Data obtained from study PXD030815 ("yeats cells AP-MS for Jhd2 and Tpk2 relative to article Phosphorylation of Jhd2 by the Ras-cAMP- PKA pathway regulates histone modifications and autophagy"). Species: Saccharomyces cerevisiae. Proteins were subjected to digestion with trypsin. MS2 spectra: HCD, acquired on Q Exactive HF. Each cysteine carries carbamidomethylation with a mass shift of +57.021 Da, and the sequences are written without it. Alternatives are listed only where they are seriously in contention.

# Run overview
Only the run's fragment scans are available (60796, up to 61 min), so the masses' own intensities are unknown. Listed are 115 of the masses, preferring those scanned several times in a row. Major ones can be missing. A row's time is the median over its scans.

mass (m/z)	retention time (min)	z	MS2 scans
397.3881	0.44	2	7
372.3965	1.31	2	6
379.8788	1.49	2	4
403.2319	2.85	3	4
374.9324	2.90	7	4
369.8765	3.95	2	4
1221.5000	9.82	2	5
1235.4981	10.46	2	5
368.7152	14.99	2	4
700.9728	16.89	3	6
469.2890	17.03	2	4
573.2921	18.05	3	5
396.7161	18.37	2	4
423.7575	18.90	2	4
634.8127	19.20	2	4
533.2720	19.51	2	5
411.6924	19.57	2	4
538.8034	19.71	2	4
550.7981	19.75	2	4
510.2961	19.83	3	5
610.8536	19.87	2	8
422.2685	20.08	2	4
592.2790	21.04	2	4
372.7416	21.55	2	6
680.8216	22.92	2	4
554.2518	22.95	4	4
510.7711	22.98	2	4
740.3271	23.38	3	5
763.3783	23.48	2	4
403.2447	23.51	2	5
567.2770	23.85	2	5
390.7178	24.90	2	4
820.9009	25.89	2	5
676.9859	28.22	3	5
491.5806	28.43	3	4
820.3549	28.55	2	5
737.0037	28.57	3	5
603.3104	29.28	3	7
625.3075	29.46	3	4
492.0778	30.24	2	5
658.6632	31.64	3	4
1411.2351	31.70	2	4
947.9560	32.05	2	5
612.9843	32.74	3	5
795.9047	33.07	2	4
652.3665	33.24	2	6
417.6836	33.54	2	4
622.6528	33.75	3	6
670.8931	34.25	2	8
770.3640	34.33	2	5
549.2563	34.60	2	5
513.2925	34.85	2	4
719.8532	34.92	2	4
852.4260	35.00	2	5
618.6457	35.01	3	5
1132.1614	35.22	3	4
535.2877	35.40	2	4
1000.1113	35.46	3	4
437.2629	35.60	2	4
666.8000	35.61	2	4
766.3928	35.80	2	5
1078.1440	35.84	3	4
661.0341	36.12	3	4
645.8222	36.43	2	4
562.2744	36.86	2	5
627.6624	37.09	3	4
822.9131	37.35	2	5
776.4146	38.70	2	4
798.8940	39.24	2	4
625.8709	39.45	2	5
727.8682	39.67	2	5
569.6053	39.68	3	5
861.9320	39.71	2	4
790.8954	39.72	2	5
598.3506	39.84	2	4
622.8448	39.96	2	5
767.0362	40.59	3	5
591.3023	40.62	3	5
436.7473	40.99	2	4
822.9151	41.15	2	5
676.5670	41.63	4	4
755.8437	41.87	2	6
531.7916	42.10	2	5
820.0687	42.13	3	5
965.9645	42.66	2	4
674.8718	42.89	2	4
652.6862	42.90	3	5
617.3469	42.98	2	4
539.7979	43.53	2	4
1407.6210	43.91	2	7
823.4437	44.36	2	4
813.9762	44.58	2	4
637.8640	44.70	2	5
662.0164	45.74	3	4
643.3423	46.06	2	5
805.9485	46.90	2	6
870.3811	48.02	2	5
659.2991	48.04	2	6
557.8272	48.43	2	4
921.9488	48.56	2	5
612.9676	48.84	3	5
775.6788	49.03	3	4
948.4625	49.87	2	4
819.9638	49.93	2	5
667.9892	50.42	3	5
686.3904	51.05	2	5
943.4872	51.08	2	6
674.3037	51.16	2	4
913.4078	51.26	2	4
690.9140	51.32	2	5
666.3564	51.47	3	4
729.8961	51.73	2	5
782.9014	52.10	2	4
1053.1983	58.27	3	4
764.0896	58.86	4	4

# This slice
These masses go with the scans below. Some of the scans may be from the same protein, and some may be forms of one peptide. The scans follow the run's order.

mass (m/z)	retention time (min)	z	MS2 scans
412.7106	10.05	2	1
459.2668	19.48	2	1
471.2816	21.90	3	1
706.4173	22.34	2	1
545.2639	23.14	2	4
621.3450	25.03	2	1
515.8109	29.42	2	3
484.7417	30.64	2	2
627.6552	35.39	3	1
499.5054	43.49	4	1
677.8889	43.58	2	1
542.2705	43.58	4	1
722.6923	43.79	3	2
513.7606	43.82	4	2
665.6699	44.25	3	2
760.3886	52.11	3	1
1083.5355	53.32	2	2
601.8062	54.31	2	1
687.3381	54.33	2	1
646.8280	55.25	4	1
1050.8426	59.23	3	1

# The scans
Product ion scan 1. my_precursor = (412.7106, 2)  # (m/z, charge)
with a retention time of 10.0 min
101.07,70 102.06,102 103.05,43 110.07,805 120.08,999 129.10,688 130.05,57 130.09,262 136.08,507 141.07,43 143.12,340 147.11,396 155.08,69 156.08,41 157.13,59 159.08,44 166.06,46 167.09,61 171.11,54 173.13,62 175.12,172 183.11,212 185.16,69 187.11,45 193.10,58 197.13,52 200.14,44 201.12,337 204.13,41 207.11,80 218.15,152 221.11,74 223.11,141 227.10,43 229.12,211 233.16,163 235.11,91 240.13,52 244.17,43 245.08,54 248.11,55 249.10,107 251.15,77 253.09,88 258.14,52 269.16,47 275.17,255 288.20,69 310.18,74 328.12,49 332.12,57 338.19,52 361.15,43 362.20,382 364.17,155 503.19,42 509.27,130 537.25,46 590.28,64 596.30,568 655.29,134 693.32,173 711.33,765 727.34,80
Interpretation: IDSFSGAK
Confidence: firm, 99%
Source protein: Large ribosomal subunit protein eL24A (RPL24A, P04449)
Labelled peaks:
- y(1), 147.11
- y(2), 218.15
- y(3), 275.17
- y(4), 362.20
- y(5), 509.27
- y(6), 596.30
- y(7), 711.33
- b(2), 229.12
- y(1)-H2O, 129.10
- y(1)-NH3, 130.09
- y(2)-H2O, 200.14
- y(3)-NH3, 258.14
- y(7)-H2O, 693.32
- a(2), 201.12
- internal SF-CO, 207.11
- internal SF, 235.11
- immonium F, 120.08

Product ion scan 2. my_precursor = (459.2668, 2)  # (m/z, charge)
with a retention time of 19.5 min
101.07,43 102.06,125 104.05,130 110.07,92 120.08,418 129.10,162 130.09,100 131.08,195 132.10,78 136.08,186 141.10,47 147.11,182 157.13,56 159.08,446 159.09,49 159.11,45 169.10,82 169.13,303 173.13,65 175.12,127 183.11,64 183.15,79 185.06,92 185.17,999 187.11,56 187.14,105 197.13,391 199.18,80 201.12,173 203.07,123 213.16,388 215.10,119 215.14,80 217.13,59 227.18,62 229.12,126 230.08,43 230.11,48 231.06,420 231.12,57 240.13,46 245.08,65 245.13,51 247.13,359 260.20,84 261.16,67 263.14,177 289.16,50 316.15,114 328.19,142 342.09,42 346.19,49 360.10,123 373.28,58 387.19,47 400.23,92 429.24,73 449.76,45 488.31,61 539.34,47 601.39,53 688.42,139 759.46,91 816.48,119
Interpretation: TGASLDLIK
Confidence: firm, 99%
Source protein: Large ribosomal subunit protein eL24A (RPL24A, P04449) (or a close relative)
Labelled peaks:
- y(1), 147.11
- y(2), 260.20
- y(3), 373.28
- y(4), 488.31
- y(5), 601.39
- y(6), 688.42
- y(7), 759.46
- y(8), 816.48
- b(2), 159.08
- b(3), 230.11
- y(1)-H2O, 129.10
- y(1)-NH3, 130.09
- y(8)-NH3^2, 400.23
- a(2), 131.08

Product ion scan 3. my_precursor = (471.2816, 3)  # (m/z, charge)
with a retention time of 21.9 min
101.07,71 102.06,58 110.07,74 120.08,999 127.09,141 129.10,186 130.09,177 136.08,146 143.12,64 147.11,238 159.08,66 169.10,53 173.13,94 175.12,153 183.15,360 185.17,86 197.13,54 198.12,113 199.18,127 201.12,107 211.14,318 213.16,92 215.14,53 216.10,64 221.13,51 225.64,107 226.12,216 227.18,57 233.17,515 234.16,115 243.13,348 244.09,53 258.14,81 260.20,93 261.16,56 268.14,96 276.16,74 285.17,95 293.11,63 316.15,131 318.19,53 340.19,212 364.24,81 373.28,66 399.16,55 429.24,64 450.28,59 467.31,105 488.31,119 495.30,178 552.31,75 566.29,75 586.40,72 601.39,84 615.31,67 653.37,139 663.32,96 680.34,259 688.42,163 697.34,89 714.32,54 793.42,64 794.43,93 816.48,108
Against scan 2, the neutral mass is about 494.30 Da heavier. Shared peaks include scan 2's y(1), y(2), y(3), y(4), y(5), y(6) and y(8). Moved by the same mass: scan 2's b(2) to 653.37 (b(6) here).
Interpretation: QRPITGASLDLIK
Confidence: firm, 99%
Source protein: Large ribosomal subunit protein eL24A (RPL24A, P04449) (or a close relative)
Labelled peaks:
- y(1), 147.11
- y(2), 260.20
- y(3), 373.28
- y(4), 488.31
- y(5), 601.39
- y(6), 688.42
- y(8), 816.48
- b(2), 285.17
- b(4), 495.30
- b(6), 653.37
- y(1)-H2O, 129.10
- y(1)-NH3, 130.09
- b(2)-NH3, 268.14
- b(6)-H2O^2, 318.19
- a(1), 101.07
- a(4), 467.31
- internal GAS, 216.10
- internal SLD, 316.15
- internal SLDL, 429.24

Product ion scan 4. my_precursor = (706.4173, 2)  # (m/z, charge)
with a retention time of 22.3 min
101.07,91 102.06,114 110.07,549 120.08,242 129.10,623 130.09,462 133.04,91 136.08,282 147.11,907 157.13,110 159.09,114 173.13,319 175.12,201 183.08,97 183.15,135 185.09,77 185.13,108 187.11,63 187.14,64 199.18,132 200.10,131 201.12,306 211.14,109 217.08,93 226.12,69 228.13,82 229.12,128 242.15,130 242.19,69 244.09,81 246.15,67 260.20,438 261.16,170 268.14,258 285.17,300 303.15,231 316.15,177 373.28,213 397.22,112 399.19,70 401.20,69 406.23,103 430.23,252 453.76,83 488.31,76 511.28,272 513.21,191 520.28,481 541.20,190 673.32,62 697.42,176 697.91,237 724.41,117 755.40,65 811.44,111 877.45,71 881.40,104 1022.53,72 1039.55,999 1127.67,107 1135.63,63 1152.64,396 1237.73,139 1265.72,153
The same neutral mass as scan 3, at another charge and at about the same time. The peaks in common include scan 3's b(2), y(1), y(2), y(3) and y(4).
Interpretation: QRPITGASLDLIK
Confidence: firm, 99%
Source protein: Large ribosomal subunit protein eL24A (RPL24A, P04449) (or a close relative)
Labelled peaks:
- y(1), 147.11
- y(2), 260.20
- y(3), 373.28
- y(4), 488.31
- y(11), 1127.67
- b(2), 285.17
- b(7), 724.41
- b(8), 811.44
- b(8)^2, 406.23
- b(10), 1039.55
- b(10)^2, 520.28
- b(11), 1152.64
- b(12), 1265.72
- y(1)-H2O, 129.10
- y(1)-NH3, 130.09
- y(2)-H2O, 242.19
- b(2)-NH3, 268.14
- b(8)-H2O^2, 397.22
- b(9)-H2O^2, 453.76
- b(10)-NH3, 1022.53
- b(10)-H2O^2, 511.28
- a(1), 101.07
- a(12), 1237.73
- precursor-H2O^2, 697.42
- precursor-NH3^2, 697.91
- internal SL-CO, 173.13
- internal PI-CO, 183.15
- internal SL, 201.12
- internal PI, 211.14
- internal LD, 229.12
- internal SLD, 316.15

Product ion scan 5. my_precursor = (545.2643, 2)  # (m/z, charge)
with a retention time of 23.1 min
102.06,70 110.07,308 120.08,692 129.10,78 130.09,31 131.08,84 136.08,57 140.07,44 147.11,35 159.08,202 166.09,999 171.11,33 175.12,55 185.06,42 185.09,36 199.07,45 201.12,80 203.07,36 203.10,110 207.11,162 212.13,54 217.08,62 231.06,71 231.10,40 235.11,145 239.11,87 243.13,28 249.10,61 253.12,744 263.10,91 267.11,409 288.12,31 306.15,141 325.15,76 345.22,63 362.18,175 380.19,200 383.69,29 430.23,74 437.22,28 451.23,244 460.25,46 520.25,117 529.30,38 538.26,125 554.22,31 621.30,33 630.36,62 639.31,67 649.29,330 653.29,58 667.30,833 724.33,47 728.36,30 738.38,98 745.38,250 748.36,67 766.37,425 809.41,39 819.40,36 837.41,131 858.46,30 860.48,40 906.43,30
Interpretation: HEIASEVASF
Confidence: firm, 99%
Source protein: Elongation factor 3A (YEF3, P16521)
Labelled peaks:
- y(1), 166.09
- y(2), 253.12
- b(2), 267.11
- b(3), 380.19
- b(4), 451.23
- b(5), 538.26
- b(6), 667.30
- b(7), 766.37
- b(7)^2, 383.69
- b(8), 837.41
- y(2)-H2O, 235.11
- y(3)-H2O, 306.15
- b(2)-H2O, 249.10
- b(3)-H2O, 362.18
- b(5)-H2O, 520.25
- b(6)-H2O, 649.29
- b(6)-H2O^2, 325.15
- b(7)-H2O, 748.36
- b(8)-H2O, 819.40
- b(9)-H2O, 906.43
- a(2), 239.11
- a(6), 639.31
- a(7), 738.38
- a(8), 809.41
- internal AS-CO, 131.08
- internal AS, 159.08
- internal VA, 171.11
- internal EI, 243.13
- internal ASE, 288.12
- immonium E, 102.06
- immonium H, 110.07
- immonium F, 120.08

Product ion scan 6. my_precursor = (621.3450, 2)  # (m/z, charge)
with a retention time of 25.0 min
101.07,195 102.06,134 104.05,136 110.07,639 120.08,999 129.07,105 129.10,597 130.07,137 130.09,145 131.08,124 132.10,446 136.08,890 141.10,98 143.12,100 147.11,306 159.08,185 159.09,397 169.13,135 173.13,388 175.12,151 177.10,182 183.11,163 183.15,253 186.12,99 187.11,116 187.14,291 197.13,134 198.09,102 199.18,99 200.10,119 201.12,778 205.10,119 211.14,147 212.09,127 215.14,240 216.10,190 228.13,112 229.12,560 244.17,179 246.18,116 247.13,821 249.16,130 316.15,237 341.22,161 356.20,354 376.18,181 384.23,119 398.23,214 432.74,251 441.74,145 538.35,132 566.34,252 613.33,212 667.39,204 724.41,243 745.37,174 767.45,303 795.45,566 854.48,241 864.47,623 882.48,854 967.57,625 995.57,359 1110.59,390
Interpretation: AQRPITGASLDL
Confidence: firm, 99%
Source protein: Large ribosomal subunit protein eL24A (RPL24A, P04449) (or a close relative)
Labelled peaks:
- y(1), 132.10
- y(2), 247.13
- b(2), 200.10
- b(3), 356.20
- b(5), 566.34
- b(6), 667.39
- b(7), 724.41
- b(8), 795.45
- b(8)^2, 398.23
- b(9), 882.48
- b(9)^2, 441.74
- b(10), 995.57
- b(11), 1110.59
- y(2)-H2O, 229.12
- b(9)-H2O, 864.47
- b(9)-H2O^2, 432.74
- a(5), 538.35
- a(8), 767.45
- a(9), 854.48
- a(10), 967.57
- internal GAS-H2O, 198.09
- internal GAS, 216.10
- internal SLD, 316.15
- immonium Q, 101.07

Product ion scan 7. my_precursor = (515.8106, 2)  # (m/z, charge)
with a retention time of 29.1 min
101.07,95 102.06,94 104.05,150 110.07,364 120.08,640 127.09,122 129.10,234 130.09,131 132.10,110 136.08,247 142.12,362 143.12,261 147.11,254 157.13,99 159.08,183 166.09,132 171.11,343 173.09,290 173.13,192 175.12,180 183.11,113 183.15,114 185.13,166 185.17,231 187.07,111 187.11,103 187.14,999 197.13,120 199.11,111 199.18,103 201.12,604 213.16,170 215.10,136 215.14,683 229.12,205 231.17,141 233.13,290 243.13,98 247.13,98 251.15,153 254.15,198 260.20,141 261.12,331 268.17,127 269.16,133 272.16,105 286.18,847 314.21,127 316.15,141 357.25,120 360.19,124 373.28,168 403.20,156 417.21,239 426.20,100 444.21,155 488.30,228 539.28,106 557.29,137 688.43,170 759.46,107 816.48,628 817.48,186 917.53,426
Compared with scan 2, this peptide measures about 113.09 Da heavier. Recurring here: scan 2's y(1), y(2), y(3), y(6), y(7) and y(8). Shifted by that mass: that scan's b(2) to 272.16 (b(3) here).
Interpretation: ITGASLDLIK
Confidence: firm, 99%
Source protein: Large ribosomal subunit protein eL24A (RPL24A, P04449) (or a close relative)
Labelled peaks:
- y(1), 147.11
- y(2), 260.20
- y(3), 373.28
- y(6), 688.43
- y(7), 759.46
- y(8), 816.48
- y(9), 917.53
- b(2), 215.14
- b(3), 272.16
- y(1)-H2O, 129.10
- y(1)-NH3, 130.09
- b(2)-H2O, 197.13
- b(3)-H2O, 254.15
- a(2), 187.14
- internal SLD, 316.15

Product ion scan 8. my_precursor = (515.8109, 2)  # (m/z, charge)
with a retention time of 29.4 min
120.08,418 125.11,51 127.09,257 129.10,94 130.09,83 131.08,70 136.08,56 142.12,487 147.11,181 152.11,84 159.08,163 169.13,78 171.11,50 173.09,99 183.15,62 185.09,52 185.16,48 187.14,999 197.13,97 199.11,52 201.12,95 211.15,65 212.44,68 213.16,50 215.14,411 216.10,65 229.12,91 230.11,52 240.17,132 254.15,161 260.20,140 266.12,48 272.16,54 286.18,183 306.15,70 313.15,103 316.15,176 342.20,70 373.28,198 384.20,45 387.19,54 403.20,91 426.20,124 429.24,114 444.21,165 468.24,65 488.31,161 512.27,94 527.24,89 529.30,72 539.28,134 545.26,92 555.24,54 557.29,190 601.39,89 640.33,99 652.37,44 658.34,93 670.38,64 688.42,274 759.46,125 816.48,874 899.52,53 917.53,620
The same precursor as scan 7 and at about the same time. Shared peaks include scan 7's b(3), y(1), y(2), y(3), y(6), y(7), y(8) and y(9).
Interpretation: ITGASLDLIK
Confidence: firm, 99%
Source protein: Large ribosomal subunit protein eL24A (RPL24A, P04449) (or a close relative)
Labelled peaks:
- y(1), 147.11
- y(2), 260.20
- y(3), 373.28
- y(4), 488.31
- y(5), 601.39
- y(6), 688.42
- y(7), 759.46
- y(8), 816.48
- y(9), 917.53
- b(2), 215.14
- b(3), 272.16
- b(7), 658.34
- y(1)-H2O, 129.10
- y(1)-NH3, 130.09
- y(9)-H2O, 899.52
- b(2)-H2O, 197.13
- b(3)-H2O, 254.15
- b(7)-H2O, 640.33
- a(2), 187.14
- internal TG-CO, 131.08
- internal TG, 159.08
- internal SL, 201.12
- internal GAS, 216.10
- internal LD, 229.12
- internal TGA, 230.11
- internal SLD, 316.15
- internal LDL, 342.20
- internal ASLD, 387.19
- internal SLDL, 429.24

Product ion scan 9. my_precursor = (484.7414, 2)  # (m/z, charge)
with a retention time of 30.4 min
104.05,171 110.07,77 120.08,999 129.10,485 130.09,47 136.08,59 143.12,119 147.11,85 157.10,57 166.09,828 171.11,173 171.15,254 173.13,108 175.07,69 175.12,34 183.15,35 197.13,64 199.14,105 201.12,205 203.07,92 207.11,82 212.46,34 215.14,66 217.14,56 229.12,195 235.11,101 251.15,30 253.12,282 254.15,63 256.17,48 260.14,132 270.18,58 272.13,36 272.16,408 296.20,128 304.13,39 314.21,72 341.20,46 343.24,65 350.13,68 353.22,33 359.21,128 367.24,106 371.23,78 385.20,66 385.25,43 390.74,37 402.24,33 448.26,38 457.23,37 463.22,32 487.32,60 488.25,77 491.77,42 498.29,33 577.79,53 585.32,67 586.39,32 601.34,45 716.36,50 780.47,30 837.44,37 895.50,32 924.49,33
Interpretation: MKVEIDSF
Confidence: firm, 99%
Source protein: Large ribosomal subunit protein eL24A (RPL24A, P04449)
Labelled peaks:
- y(1), 166.09
- y(2), 253.12
- y(7), 837.44
- b(2), 260.14
- b(3), 359.21
- b(4), 488.25
- b(5), 601.34
- y(2)-H2O, 235.11
- y(3)-H2O, 350.13
- y(4)-H2O, 463.22
- b(3)-H2O, 341.20
- internal DS-CO, 175.07
- internal VE-CO, 201.12
- internal DS, 203.07
- internal VE, 229.12
- internal VEID, 457.23
- immonium M, 104.05
- immonium F, 120.08

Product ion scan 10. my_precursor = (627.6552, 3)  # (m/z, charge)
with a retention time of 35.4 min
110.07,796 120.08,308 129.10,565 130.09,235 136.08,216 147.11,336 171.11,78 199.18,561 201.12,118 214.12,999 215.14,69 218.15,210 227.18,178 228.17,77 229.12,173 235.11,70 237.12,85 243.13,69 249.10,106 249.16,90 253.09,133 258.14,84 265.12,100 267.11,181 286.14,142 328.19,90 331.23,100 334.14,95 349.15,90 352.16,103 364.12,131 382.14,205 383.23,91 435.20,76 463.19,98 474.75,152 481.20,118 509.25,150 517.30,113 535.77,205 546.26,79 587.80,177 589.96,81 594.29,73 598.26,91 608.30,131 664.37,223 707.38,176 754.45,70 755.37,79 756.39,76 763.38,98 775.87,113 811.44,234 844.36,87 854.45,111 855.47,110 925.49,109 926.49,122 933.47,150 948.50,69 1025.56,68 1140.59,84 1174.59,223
Interpretation: IIEHDVPEHFFGELAK
Confidence: firm, 99%
Source protein: Elongation factor 3A (YEF3, P16521)
Labelled peaks:
- y(1), 147.11
- y(2), 218.15
- y(3), 331.23
- y(5), 517.30
- y(6), 664.37
- y(7), 811.44
- y(8), 948.50
- y(8)^2, 474.75
- y(10), 1174.59
- y(10)^2, 587.80
- y(13)^2, 763.38
- y(13)^3, 509.25
- y(15)^3, 589.96
- b(2), 227.18
- b(5), 608.30
- b(6), 707.38
- b(8), 933.47
- b(9)^2, 535.77
- b(13)^2, 775.87
- y(1)-H2O, 129.10
- y(1)-NH3, 130.09
- y(2)-NH3, 201.12
- a(2), 199.18
- internal IE-CO, 215.14
- internal IE, 243.13
- internal EH-H2O, 249.10
- internal HD, 253.09
- internal EH, 267.11
- internal HDV, 352.16
- internal EHD, 382.14
- internal EHDV, 481.20
- immonium H, 110.07
- immonium F, 120.08

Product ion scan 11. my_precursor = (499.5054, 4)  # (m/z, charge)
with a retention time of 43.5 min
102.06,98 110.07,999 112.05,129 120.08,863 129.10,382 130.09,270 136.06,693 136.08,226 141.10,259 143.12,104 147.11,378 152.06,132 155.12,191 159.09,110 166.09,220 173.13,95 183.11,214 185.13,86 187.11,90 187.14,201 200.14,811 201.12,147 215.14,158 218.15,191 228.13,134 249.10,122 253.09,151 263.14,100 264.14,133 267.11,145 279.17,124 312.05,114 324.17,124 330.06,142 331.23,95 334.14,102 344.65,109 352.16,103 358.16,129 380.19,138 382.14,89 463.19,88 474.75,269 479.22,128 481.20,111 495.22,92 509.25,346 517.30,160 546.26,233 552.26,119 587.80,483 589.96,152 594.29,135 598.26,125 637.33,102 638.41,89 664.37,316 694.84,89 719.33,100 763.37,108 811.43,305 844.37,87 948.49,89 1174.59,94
Compared with scan 10, the neutral mass is about 114.05 Da heavier. Shared peaks include scan 10's y(7), y(8), y(8)^2, y(10), y(10)^2, y(13)^2, y(13)^3 and y(15)^3.
Interpretation: NIIEHDVPEHFFGELAK
Confidence: firm, 99%
Source protein: Elongation factor 3A (YEF3, P16521)
Labelled peaks:
- y(1), 147.11
- y(2), 218.15
- y(3), 331.23
- y(5), 517.30
- y(6), 664.37
- y(7), 811.43
- y(8), 948.49
- y(8)^2, 474.75
- y(10), 1174.59
- y(10)^2, 587.80
- y(11)^2, 637.33
- y(12)^2, 694.84
- y(13)^2, 763.37
- y(13)^3, 509.25
- y(14)^3, 552.26
- y(15)^3, 589.96
- b(2), 228.13
- y(1)-H2O, 129.10
- y(1)-NH3, 130.09
- y(2)-NH3, 201.12
- a(2), 200.14
- internal LA, 185.13
- internal EH-H2O, 249.10
- internal HD, 253.09
- internal EH, 267.11
- internal FGE, 334.14
- internal HDV, 352.16
- internal IEH, 380.19
- internal EHD, 382.14
- internal EHDV, 481.20
- internal IEHD, 495.22
- immonium E, 102.06
- immonium H, 110.07
- immonium F, 120.08

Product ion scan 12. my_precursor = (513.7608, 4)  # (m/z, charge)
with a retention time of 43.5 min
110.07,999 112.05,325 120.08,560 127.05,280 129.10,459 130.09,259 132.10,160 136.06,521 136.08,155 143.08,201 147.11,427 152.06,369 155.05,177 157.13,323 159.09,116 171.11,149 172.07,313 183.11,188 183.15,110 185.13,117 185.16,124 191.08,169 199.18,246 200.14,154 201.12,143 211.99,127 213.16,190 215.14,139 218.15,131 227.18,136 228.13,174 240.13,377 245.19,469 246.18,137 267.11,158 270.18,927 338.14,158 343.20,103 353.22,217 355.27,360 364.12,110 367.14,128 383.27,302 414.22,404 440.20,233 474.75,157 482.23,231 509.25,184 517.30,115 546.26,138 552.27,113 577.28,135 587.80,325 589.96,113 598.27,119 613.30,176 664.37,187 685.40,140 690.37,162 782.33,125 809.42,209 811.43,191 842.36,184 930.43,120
Against scan 11, the neutral mass is about 57.02 Da heavier. Recurring here: that scan's y(5), y(6), y(7), y(8)^2, y(10)^2, y(13)^3, y(14)^3 and y(15)^3.
Interpretation: GNIIEHDVPEHFFGELAK
Confidence: firm, 99%
Source protein: Elongation factor 3A (YEF3, P16521)
Labelled peaks:
- y(1), 147.11
- y(2), 218.15
- y(5), 517.30
- y(6), 664.37
- y(7), 811.43
- y(8)^2, 474.75
- y(10)^2, 587.80
- y(13)^3, 509.25
- y(14)^3, 552.27
- y(15)^3, 589.96
- b(2), 172.07
- y(1)-H2O, 129.10
- y(1)-NH3, 130.09
- y(2)-H2O, 200.14
- y(2)-NH3, 201.12
- b(2)-NH3, 155.05
- immonium H, 110.07
- immonium F, 120.08

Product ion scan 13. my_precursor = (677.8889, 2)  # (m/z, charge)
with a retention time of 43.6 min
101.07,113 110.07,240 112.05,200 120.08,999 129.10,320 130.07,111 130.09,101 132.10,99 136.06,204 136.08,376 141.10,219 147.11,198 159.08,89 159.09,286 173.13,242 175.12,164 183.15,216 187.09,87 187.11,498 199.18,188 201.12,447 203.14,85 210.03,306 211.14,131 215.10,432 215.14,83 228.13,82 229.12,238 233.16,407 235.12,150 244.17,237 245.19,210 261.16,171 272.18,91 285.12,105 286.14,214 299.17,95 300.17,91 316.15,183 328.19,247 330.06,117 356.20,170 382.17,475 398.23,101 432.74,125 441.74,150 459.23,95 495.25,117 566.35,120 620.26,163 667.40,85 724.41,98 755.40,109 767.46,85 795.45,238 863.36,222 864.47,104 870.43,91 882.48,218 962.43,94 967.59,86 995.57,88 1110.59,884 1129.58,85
Relative to scan 6, the neutral mass is about 113.09 Da heavier. The peaks in common include scan 6's b(7), b(8), b(8)^2, b(9), b(9)^2, b(10), b(11) and y(1).
Interpretation: AQRPITGASLDLI
Confidence: firm, 99%
Source protein: Large ribosomal subunit protein eL24A (RPL24A, P04449) (or a close relative)
Labelled peaks:
- y(1), 132.10
- y(2), 245.19
- b(3), 356.20
- b(5), 566.35
- b(6), 667.40
- b(7), 724.41
- b(8), 795.45
- b(8)^2, 398.23
- b(9), 882.48
- b(9)^2, 441.74
- b(10), 995.57
- b(11), 1110.59
- b(9)-H2O, 864.47
- b(9)-H2O^2, 432.74
- a(8), 767.46
- internal SLD, 316.15
- immonium Q, 101.07

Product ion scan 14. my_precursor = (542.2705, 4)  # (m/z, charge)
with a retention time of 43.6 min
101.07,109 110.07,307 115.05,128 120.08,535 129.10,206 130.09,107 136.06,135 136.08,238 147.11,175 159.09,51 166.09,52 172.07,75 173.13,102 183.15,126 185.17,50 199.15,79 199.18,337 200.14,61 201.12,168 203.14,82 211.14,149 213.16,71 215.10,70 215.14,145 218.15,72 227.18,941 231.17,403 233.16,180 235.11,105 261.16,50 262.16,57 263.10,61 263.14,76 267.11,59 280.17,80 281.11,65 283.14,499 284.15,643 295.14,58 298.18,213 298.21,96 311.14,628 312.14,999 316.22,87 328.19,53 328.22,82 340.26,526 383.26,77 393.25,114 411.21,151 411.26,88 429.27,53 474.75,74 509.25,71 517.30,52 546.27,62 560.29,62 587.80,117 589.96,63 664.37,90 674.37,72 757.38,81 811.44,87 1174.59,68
Relative to scan 12, the neutral mass is about 114.04 Da heavier. Shared peaks include that scan's y(2), y(5), y(6), y(7), y(8)^2, y(10)^2, y(13)^3 and y(15)^3.
Interpretation: NGNIIEHDVPEHFFGELAK
Confidence: firm, 99%
Source protein: Elongation factor 3A (YEF3, P16521)
Labelled peaks:
- y(1), 147.11
- y(2), 218.15
- y(5), 517.30
- y(6), 664.37
- y(7), 811.44
- y(8)^2, 474.75
- y(10), 1174.59
- y(10)^2, 587.80
- y(13)^3, 509.25
- y(15)^3, 589.96
- b(2), 172.07
- y(1)-H2O, 129.10
- y(1)-NH3, 130.09
- y(2)-H2O, 200.14
- y(2)-NH3, 201.12
- immonium H, 110.07
- immonium F, 120.08

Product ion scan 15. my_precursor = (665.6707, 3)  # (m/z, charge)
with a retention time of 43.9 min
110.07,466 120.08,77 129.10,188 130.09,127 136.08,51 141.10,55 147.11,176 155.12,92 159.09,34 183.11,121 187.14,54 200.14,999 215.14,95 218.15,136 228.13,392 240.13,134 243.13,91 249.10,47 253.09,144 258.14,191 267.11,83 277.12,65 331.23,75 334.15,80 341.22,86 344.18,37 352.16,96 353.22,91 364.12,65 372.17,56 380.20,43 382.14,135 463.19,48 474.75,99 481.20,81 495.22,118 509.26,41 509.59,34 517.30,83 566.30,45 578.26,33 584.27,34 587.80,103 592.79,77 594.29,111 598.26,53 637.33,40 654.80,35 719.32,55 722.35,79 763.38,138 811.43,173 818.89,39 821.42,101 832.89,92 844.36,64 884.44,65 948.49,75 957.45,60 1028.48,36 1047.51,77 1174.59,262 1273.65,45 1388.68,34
The same neutral mass as scan 11, in a different charge state and at about the same time. Shared peaks include that scan's y(5), y(7), y(8), y(8)^2, y(10), y(10)^2, y(11)^2 and y(13)^2.
Interpretation: NIIEHDVPEHFFGELAK
Confidence: firm, 99%
Source protein: Elongation factor 3A (YEF3, P16521)
Labelled peaks:
- y(1), 147.11
- y(2), 218.15
- y(3), 331.23
- y(5), 517.30
- y(7), 811.43
- y(8), 948.49
- y(8)^2, 474.75
- y(10), 1174.59
- y(10)^2, 587.80
- y(11), 1273.65
- y(11)^2, 637.33
- y(12), 1388.68
- y(13)^2, 763.38
- y(15)^2, 884.44
- b(2), 228.13
- b(3), 341.22
- b(6), 722.35
- b(7), 821.42
- b(9), 1047.51
- b(10)^2, 592.79
- b(14)^2, 832.89
- y(1)-H2O, 129.10
- y(1)-NH3, 130.09
- y(14)-H2O^2, 818.89
- b(10)-NH3^2, 584.27
- a(2), 200.14
- internal IE-CO, 215.14
- internal IE, 243.13
- internal EH-H2O, 249.10
- internal HD, 253.09
- internal EH, 267.11
- internal HDV, 352.16
- internal EHD, 382.14
- internal EHDV, 481.20
- internal IEHD, 495.22
- immonium H, 110.07
- immonium F, 120.08

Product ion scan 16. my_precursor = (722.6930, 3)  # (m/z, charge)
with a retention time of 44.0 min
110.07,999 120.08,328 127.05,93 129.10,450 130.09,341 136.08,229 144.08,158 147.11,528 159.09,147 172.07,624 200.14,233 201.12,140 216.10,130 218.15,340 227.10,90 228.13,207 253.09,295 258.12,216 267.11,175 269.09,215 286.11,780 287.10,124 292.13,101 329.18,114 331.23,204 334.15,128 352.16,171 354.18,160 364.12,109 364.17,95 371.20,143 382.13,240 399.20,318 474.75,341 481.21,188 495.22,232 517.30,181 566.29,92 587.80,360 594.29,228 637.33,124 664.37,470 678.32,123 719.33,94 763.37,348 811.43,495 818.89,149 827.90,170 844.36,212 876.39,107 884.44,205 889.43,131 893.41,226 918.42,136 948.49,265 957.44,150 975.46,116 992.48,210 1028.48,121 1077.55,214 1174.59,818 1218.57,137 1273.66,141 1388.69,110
Same neutral mass as scan 14, at another charge and at about the same time. Recurring here: scan 14's y(1), y(2), y(5), y(6), y(7), y(8)^2, y(10) and y(10)^2.
Interpretation: NGNIIEHDVPEHFFGELAK
Confidence: firm, 99%
Source protein: Elongation factor 3A (YEF3, P16521)
Labelled peaks:
- y(1), 147.11
- y(2), 218.15
- y(3), 331.23
- y(5), 517.30
- y(6), 664.37
- y(7), 811.43
- y(8), 948.49
- y(8)^2, 474.75
- y(10), 1174.59
- y(10)^2, 587.80
- y(11), 1273.66
- y(11)^2, 637.33
- y(12), 1388.69
- y(13)^2, 763.37
- y(14)^2, 827.90
- y(15)^2, 884.44
- b(2), 172.07
- b(3), 286.11
- b(4), 399.20
- b(8), 893.41
- b(9), 992.48
- b(11), 1218.57
- b(12)^2, 678.32
- b(16)^2, 918.42
- y(1)-H2O, 129.10
- y(1)-NH3, 130.09
- y(2)-H2O, 200.14
- y(2)-NH3, 201.12
- y(14)-H2O^2, 818.89
- b(3)-NH3, 269.09
- b(8)-NH3, 876.39
- a(2), 144.08
- a(3), 258.12
- a(4), 371.20
- internal PE, 227.10
- internal NI, 228.13
- internal HD, 253.09
- internal EH, 267.11
- internal HDV, 352.16
- internal EHDV, 481.21
- immonium H, 110.07
- immonium F, 120.08

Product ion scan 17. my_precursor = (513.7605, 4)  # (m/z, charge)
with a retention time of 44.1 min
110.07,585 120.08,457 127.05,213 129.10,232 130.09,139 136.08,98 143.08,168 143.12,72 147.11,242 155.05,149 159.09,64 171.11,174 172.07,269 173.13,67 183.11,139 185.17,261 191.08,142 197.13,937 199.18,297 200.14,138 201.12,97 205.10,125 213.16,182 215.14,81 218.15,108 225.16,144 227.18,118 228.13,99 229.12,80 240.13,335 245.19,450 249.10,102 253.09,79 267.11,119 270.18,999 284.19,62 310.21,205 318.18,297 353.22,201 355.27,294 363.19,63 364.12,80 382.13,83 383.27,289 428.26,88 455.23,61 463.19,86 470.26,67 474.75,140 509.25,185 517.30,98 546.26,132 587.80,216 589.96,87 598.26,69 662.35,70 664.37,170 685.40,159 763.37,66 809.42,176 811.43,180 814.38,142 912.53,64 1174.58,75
Same precursor as scan 12. Recurring here: that scan's y(2), y(5), y(6), y(7), y(8)^2, y(10)^2, y(13)^3 and y(15)^3.
Interpretation: GNIIEHDVPEHFFGELAK
Confidence: firm, 99%
Source protein: Elongation factor 3A (YEF3, P16521)
Labelled peaks:
- y(1), 147.11
- y(2), 218.15
- y(5), 517.30
- y(6), 664.37
- y(7), 811.43
- y(8)^2, 474.75
- y(10), 1174.58
- y(10)^2, 587.80
- y(13)^2, 763.37
- y(13)^3, 509.25
- y(15)^3, 589.96
- b(2), 172.07
- y(1)-H2O, 129.10
- y(1)-NH3, 130.09
- y(2)-H2O, 200.14
- y(2)-NH3, 201.12
- b(2)-NH3, 155.05
- internal EHD, 382.13
- internal NIIE, 470.26
- immonium H, 110.07
- immonium F, 120.08

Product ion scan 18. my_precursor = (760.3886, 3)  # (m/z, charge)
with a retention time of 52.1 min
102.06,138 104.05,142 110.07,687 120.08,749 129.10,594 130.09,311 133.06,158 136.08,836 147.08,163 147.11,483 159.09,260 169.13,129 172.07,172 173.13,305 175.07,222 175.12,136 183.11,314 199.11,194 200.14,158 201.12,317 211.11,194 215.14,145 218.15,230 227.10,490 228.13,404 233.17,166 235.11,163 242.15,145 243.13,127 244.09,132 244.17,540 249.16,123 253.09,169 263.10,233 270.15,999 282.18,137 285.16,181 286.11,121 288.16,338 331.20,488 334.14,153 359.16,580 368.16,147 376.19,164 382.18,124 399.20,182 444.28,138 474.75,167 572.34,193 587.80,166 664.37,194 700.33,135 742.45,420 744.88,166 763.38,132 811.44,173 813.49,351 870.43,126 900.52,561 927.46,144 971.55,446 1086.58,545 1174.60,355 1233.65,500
Relative to scan 16, the neutral mass is about 113.09 Da heavier. The peaks in common include scan 16's y(1), y(2), y(6), y(7), y(8)^2, y(10), y(10)^2 and y(13)^2. Moved by the same mass: scan 16's b(2) to 285.16 (b(3) here), b(3) to 399.20 (b(4) here).
Interpretation: LNGNIIEHDVPEHFFGELAK
Confidence: firm, 99%
Source protein: Elongation factor 3A (YEF3, P16521)
Labelled peaks:
- y(1), 147.11
- y(2), 218.15
- y(6), 664.37
- y(7), 811.44
- y(8)^2, 474.75
- y(10), 1174.60
- y(10)^2, 587.80
- y(13)^2, 763.38
- b(2), 228.13
- b(3), 285.16
- b(4), 399.20
- y(1)-H2O, 129.10
- y(1)-NH3, 130.09
- y(2)-NH3, 201.12
- b(2)-NH3, 211.11
- a(2), 200.14
- internal FGE, 334.14
- immonium E, 102.06
- immonium H, 110.07
- immonium F, 120.08

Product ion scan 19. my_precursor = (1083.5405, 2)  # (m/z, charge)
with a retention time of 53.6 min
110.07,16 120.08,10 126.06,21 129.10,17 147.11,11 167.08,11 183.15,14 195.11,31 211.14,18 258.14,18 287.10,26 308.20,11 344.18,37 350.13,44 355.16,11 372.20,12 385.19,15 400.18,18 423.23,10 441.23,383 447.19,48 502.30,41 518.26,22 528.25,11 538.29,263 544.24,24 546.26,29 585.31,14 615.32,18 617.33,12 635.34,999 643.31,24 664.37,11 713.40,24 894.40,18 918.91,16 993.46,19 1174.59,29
Same neutral mass as scan 16, at another charge, but 10 min later. The peaks in common include scan 16's y(1), y(6) and y(10).
Interpretation: NGNIIEHDVPEHFFGELAK
Confidence: tentative, 60%
Alternatives: GDLLFIDQPTGTGFSVEQNK - speculative, 15%; other - speculative, 25%
The fragments do not clearly separate these candidates.
Source protein: Elongation factor 3A (YEF3, P16521), if the peptide is right
Labelled peaks (best match):
- y(1), 147.11
- y(6), 664.37
- y(10), 1174.59
- y(1)-H2O, 129.10
- immonium H, 110.07
- immonium F, 120.08

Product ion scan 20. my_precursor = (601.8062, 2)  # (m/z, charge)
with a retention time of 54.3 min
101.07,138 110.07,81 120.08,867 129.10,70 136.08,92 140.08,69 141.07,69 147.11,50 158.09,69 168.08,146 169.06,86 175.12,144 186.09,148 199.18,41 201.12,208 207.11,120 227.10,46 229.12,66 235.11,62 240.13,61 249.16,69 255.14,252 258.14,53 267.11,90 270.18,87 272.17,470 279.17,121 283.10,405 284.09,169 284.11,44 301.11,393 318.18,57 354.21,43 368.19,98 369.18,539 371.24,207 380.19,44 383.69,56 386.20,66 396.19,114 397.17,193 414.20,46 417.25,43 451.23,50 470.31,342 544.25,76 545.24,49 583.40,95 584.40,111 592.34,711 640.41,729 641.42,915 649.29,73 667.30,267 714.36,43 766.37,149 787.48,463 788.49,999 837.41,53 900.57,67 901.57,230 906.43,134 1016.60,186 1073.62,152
Relative to scan 5, this peptide measures about 113.08 Da heavier. Shared peaks include scan 5's b(2), b(3), b(4), b(6), b(7), b(7)^2 and b(8). Shifted by that mass: that scan's y(1) to 279.17 (y(2) here).
Interpretation: HEIASEVASFL
Confidence: good, 90%
Source protein: Elongation factor 3A (YEF3, P16521)
Labelled peaks:
- y(2), 279.17
- b(2), 267.11
- b(3), 380.19
- b(4), 451.23
- b(6), 667.30
- b(7), 766.37
- b(7)^2, 383.69
- b(8), 837.41
- b(6)-H2O, 649.29
- b(9)-H2O, 906.43
- immonium H, 110.07
- immonium F, 120.08

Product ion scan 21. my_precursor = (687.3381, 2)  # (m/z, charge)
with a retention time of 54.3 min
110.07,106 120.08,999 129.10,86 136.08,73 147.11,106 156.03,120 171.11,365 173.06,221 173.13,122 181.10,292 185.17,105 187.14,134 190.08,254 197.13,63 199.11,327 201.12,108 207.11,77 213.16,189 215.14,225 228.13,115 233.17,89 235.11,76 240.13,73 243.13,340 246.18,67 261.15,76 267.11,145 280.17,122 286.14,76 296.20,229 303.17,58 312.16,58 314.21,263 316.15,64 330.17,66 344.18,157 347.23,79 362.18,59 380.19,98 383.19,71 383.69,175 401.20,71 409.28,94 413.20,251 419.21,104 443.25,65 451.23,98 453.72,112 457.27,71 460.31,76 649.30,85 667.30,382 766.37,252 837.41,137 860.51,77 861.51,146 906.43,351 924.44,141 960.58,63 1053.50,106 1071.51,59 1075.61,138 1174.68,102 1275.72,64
Against scan 20, the neutral mass is about 171.06 Da heavier. The peaks in common include that scan's b(2), b(3), b(4), b(6), b(7), b(7)^2 and b(8).
Interpretation: HEIASEVASFLNG
Confidence: firm, 99%
Source protein: Elongation factor 3A (YEF3, P16521)
Labelled peaks:
- y(2), 190.08
- y(3), 303.17
- b(2), 267.11
- b(3), 380.19
- b(4), 451.23
- b(6), 667.30
- b(7), 766.37
- b(7)^2, 383.69
- b(8), 837.41
- b(8)^2, 419.21
- b(9), 924.44
- b(10), 1071.51
- y(2)-NH3, 173.06
- y(3)-NH3, 286.14
- b(3)-H2O, 362.18
- b(6)-H2O, 649.30
- b(9)-H2O, 906.43
- b(9)-H2O^2, 453.72
- b(10)-H2O, 1053.50
- internal VA, 171.11
- internal SF-CO, 207.11
- internal EI-CO, 215.14
- internal LN, 228.13
- internal SF, 235.11
- internal EI, 243.13
- internal SEV, 316.15
- internal EIAS, 401.20
- immonium H, 110.07
- immonium F, 120.08

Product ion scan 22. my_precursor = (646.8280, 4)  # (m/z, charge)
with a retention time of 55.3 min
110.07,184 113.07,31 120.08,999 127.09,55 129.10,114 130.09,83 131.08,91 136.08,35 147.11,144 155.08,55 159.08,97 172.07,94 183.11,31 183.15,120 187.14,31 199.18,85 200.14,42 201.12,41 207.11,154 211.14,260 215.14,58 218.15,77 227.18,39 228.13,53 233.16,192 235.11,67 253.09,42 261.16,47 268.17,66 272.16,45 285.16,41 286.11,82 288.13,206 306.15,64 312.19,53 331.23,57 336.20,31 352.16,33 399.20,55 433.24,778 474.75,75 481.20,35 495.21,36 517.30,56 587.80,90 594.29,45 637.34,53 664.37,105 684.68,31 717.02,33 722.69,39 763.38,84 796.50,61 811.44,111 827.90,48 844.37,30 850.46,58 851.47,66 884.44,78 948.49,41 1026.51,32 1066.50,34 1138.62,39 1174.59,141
Compared with scan 18, this peptide measures about 305.14 Da heavier. Shared peaks include that scan's y(1), y(2), y(6), y(7), y(8)^2, y(10), y(10)^2 and y(13)^2.
Interpretation: ASFLNGNIIEHDVPEHFFGELAK
Confidence: firm, 99%
Source protein: Elongation factor 3A (YEF3, P16521)
Labelled peaks:
- y(1), 147.11
- y(2), 218.15
- y(3), 331.23
- y(5), 517.30
- y(6), 664.37
- y(7), 811.44
- y(8), 948.49
- y(8)^2, 474.75
- y(10), 1174.59
- y(10)^2, 587.80
- y(11)^2, 637.34
- y(13)^2, 763.38
- y(14)^2, 827.90
- y(15)^2, 884.44
- y(18)^2, 1026.51
- y(18)^3, 684.68
- y(19)^3, 722.69
- b(2), 159.08
- b(3), 306.15
- y(1)-H2O, 129.10
- y(1)-NH3, 130.09
- y(2)-H2O, 200.14
- y(2)-NH3, 201.12
- b(3)-H2O, 288.13
- a(2), 131.08
- internal NG, 172.07
- internal II-CO, 199.18
- internal SF-CO, 207.11
- internal II, 227.18
- internal LN, 228.13
- internal FL-CO, 233.16
- internal SF, 235.11
- internal HD, 253.09
- internal FL, 261.16
- internal NGN, 286.11
- internal HDV, 352.16
- internal LNGN, 399.20
- internal EHDV, 481.20
- immonium H, 110.07
- immonium F, 120.08

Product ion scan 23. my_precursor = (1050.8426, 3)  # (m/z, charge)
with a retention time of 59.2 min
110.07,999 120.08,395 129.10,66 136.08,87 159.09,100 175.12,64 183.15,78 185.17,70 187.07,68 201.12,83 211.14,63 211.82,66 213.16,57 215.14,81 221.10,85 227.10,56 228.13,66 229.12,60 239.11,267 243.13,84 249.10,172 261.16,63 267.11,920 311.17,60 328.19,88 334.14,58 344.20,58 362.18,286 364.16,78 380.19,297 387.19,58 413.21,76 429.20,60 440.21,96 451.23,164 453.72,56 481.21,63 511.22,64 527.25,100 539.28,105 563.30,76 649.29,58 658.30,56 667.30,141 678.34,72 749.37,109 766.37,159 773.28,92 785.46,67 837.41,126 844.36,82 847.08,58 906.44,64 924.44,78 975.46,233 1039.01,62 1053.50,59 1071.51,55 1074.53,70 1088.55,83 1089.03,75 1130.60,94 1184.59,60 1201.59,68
Relative to scan 21, this peptide measures about 1776.84 Da heavier. The peaks in common include that scan's b(2), b(3), b(4), b(6), b(7), b(8), b(9) and b(10).
Interpretation: HEIASEVASFLNGNIIEHDVPEHFFGEL
Confidence: good, 90%
Source protein: Elongation factor 3A (YEF3, P16521)
Labelled peaks:
- y(6), 749.37
- y(8), 975.46
- y(9), 1074.53
- b(2), 267.11
- b(3), 380.19
- b(4), 451.23
- b(6), 667.30
- b(7), 766.37
- b(8), 837.41
- b(9), 924.44
- b(10), 1071.51
- b(11), 1184.59
- b(13)^2, 678.34
- b(19)^2, 1039.01
- b(20)^2, 1088.55
- b(22)^2, 1201.59
- y(2)-H2O, 243.13
- b(2)-H2O, 249.10
- b(3)-H2O, 362.18
- b(6)-H2O, 649.29
- b(9)-H2O, 906.44
- b(9)-H2O^2, 453.72
- b(10)-H2O, 1053.50
- b(10)-H2O^2, 527.25
- a(2), 239.11
- internal GE, 187.07
- internal EV-CO, 201.12
- internal PE, 227.10
- internal LN, 228.13
- internal EV, 229.12
- internal FL, 261.16
- internal FGE, 334.14
- internal PEH, 364.16
- internal ASEV, 387.19
- internal EHDV, 481.21
- internal PEHFF, 658.30
- immonium H, 110.07
- immonium F, 120.08

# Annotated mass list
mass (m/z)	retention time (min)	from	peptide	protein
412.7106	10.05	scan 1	IDSFSGAK	RPL24A
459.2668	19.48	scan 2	TGASLDLIK	RPL24A (or a close relative)
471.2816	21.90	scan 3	QRPITGASLDLIK	RPL24A (or a close relative)
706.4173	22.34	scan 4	QRPITGASLDLIK	RPL24A (or a close relative)
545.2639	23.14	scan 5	HEIASEVASF	YEF3
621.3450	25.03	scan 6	AQRPITGASLDL	RPL24A (or a close relative)
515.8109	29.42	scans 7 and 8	ITGASLDLIK	RPL24A (or a close relative)
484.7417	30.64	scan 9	MKVEIDSF	RPL24A
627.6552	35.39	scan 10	IIEHDVPEHFFGELAK	YEF3
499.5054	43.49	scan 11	NIIEHDVPEHFFGELAK	YEF3
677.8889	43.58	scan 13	AQRPITGASLDLI	RPL24A (or a close relative)
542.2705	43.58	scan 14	NGNIIEHDVPEHFFGELAK	YEF3
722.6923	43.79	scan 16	NGNIIEHDVPEHFFGELAK	YEF3
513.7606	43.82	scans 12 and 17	GNIIEHDVPEHFFGELAK	YEF3
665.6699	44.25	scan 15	NIIEHDVPEHFFGELAK	YEF3
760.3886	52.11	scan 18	LNGNIIEHDVPEHFFGELAK	YEF3
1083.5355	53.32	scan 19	NGNIIEHDVPEHFFGELAK (uncertain)	YEF3, if the peptide is right
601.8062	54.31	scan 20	HEIASEVASFL	YEF3
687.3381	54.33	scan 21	HEIASEVASFLNG	YEF3
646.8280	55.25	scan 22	ASFLNGNIIEHDVPEHFFGELAK	YEF3
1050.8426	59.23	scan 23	HEIASEVASFLNGNIIEHDVPEHFFGEL	YEF3

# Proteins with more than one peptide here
- Scans 1, 2, 3, 4, 6, 7, 8, 9 and 13: 7 peptides of Large ribosomal subunit protein eL24A (RPL24A, P04449). These scans cover residues 1-12 and 78-91 of its 155 residues. 5 of the peptides could also come from a close relative.
- Scans 5, 10, 11, 12, 14, 15, 16, 17, 18, 20, 21, 22 and 23: 10 peptides of Elongation factor 3A (YEF3, P16521). These scans cover residues 27-56 of its 1044 residues. Scan 19 may belong here too.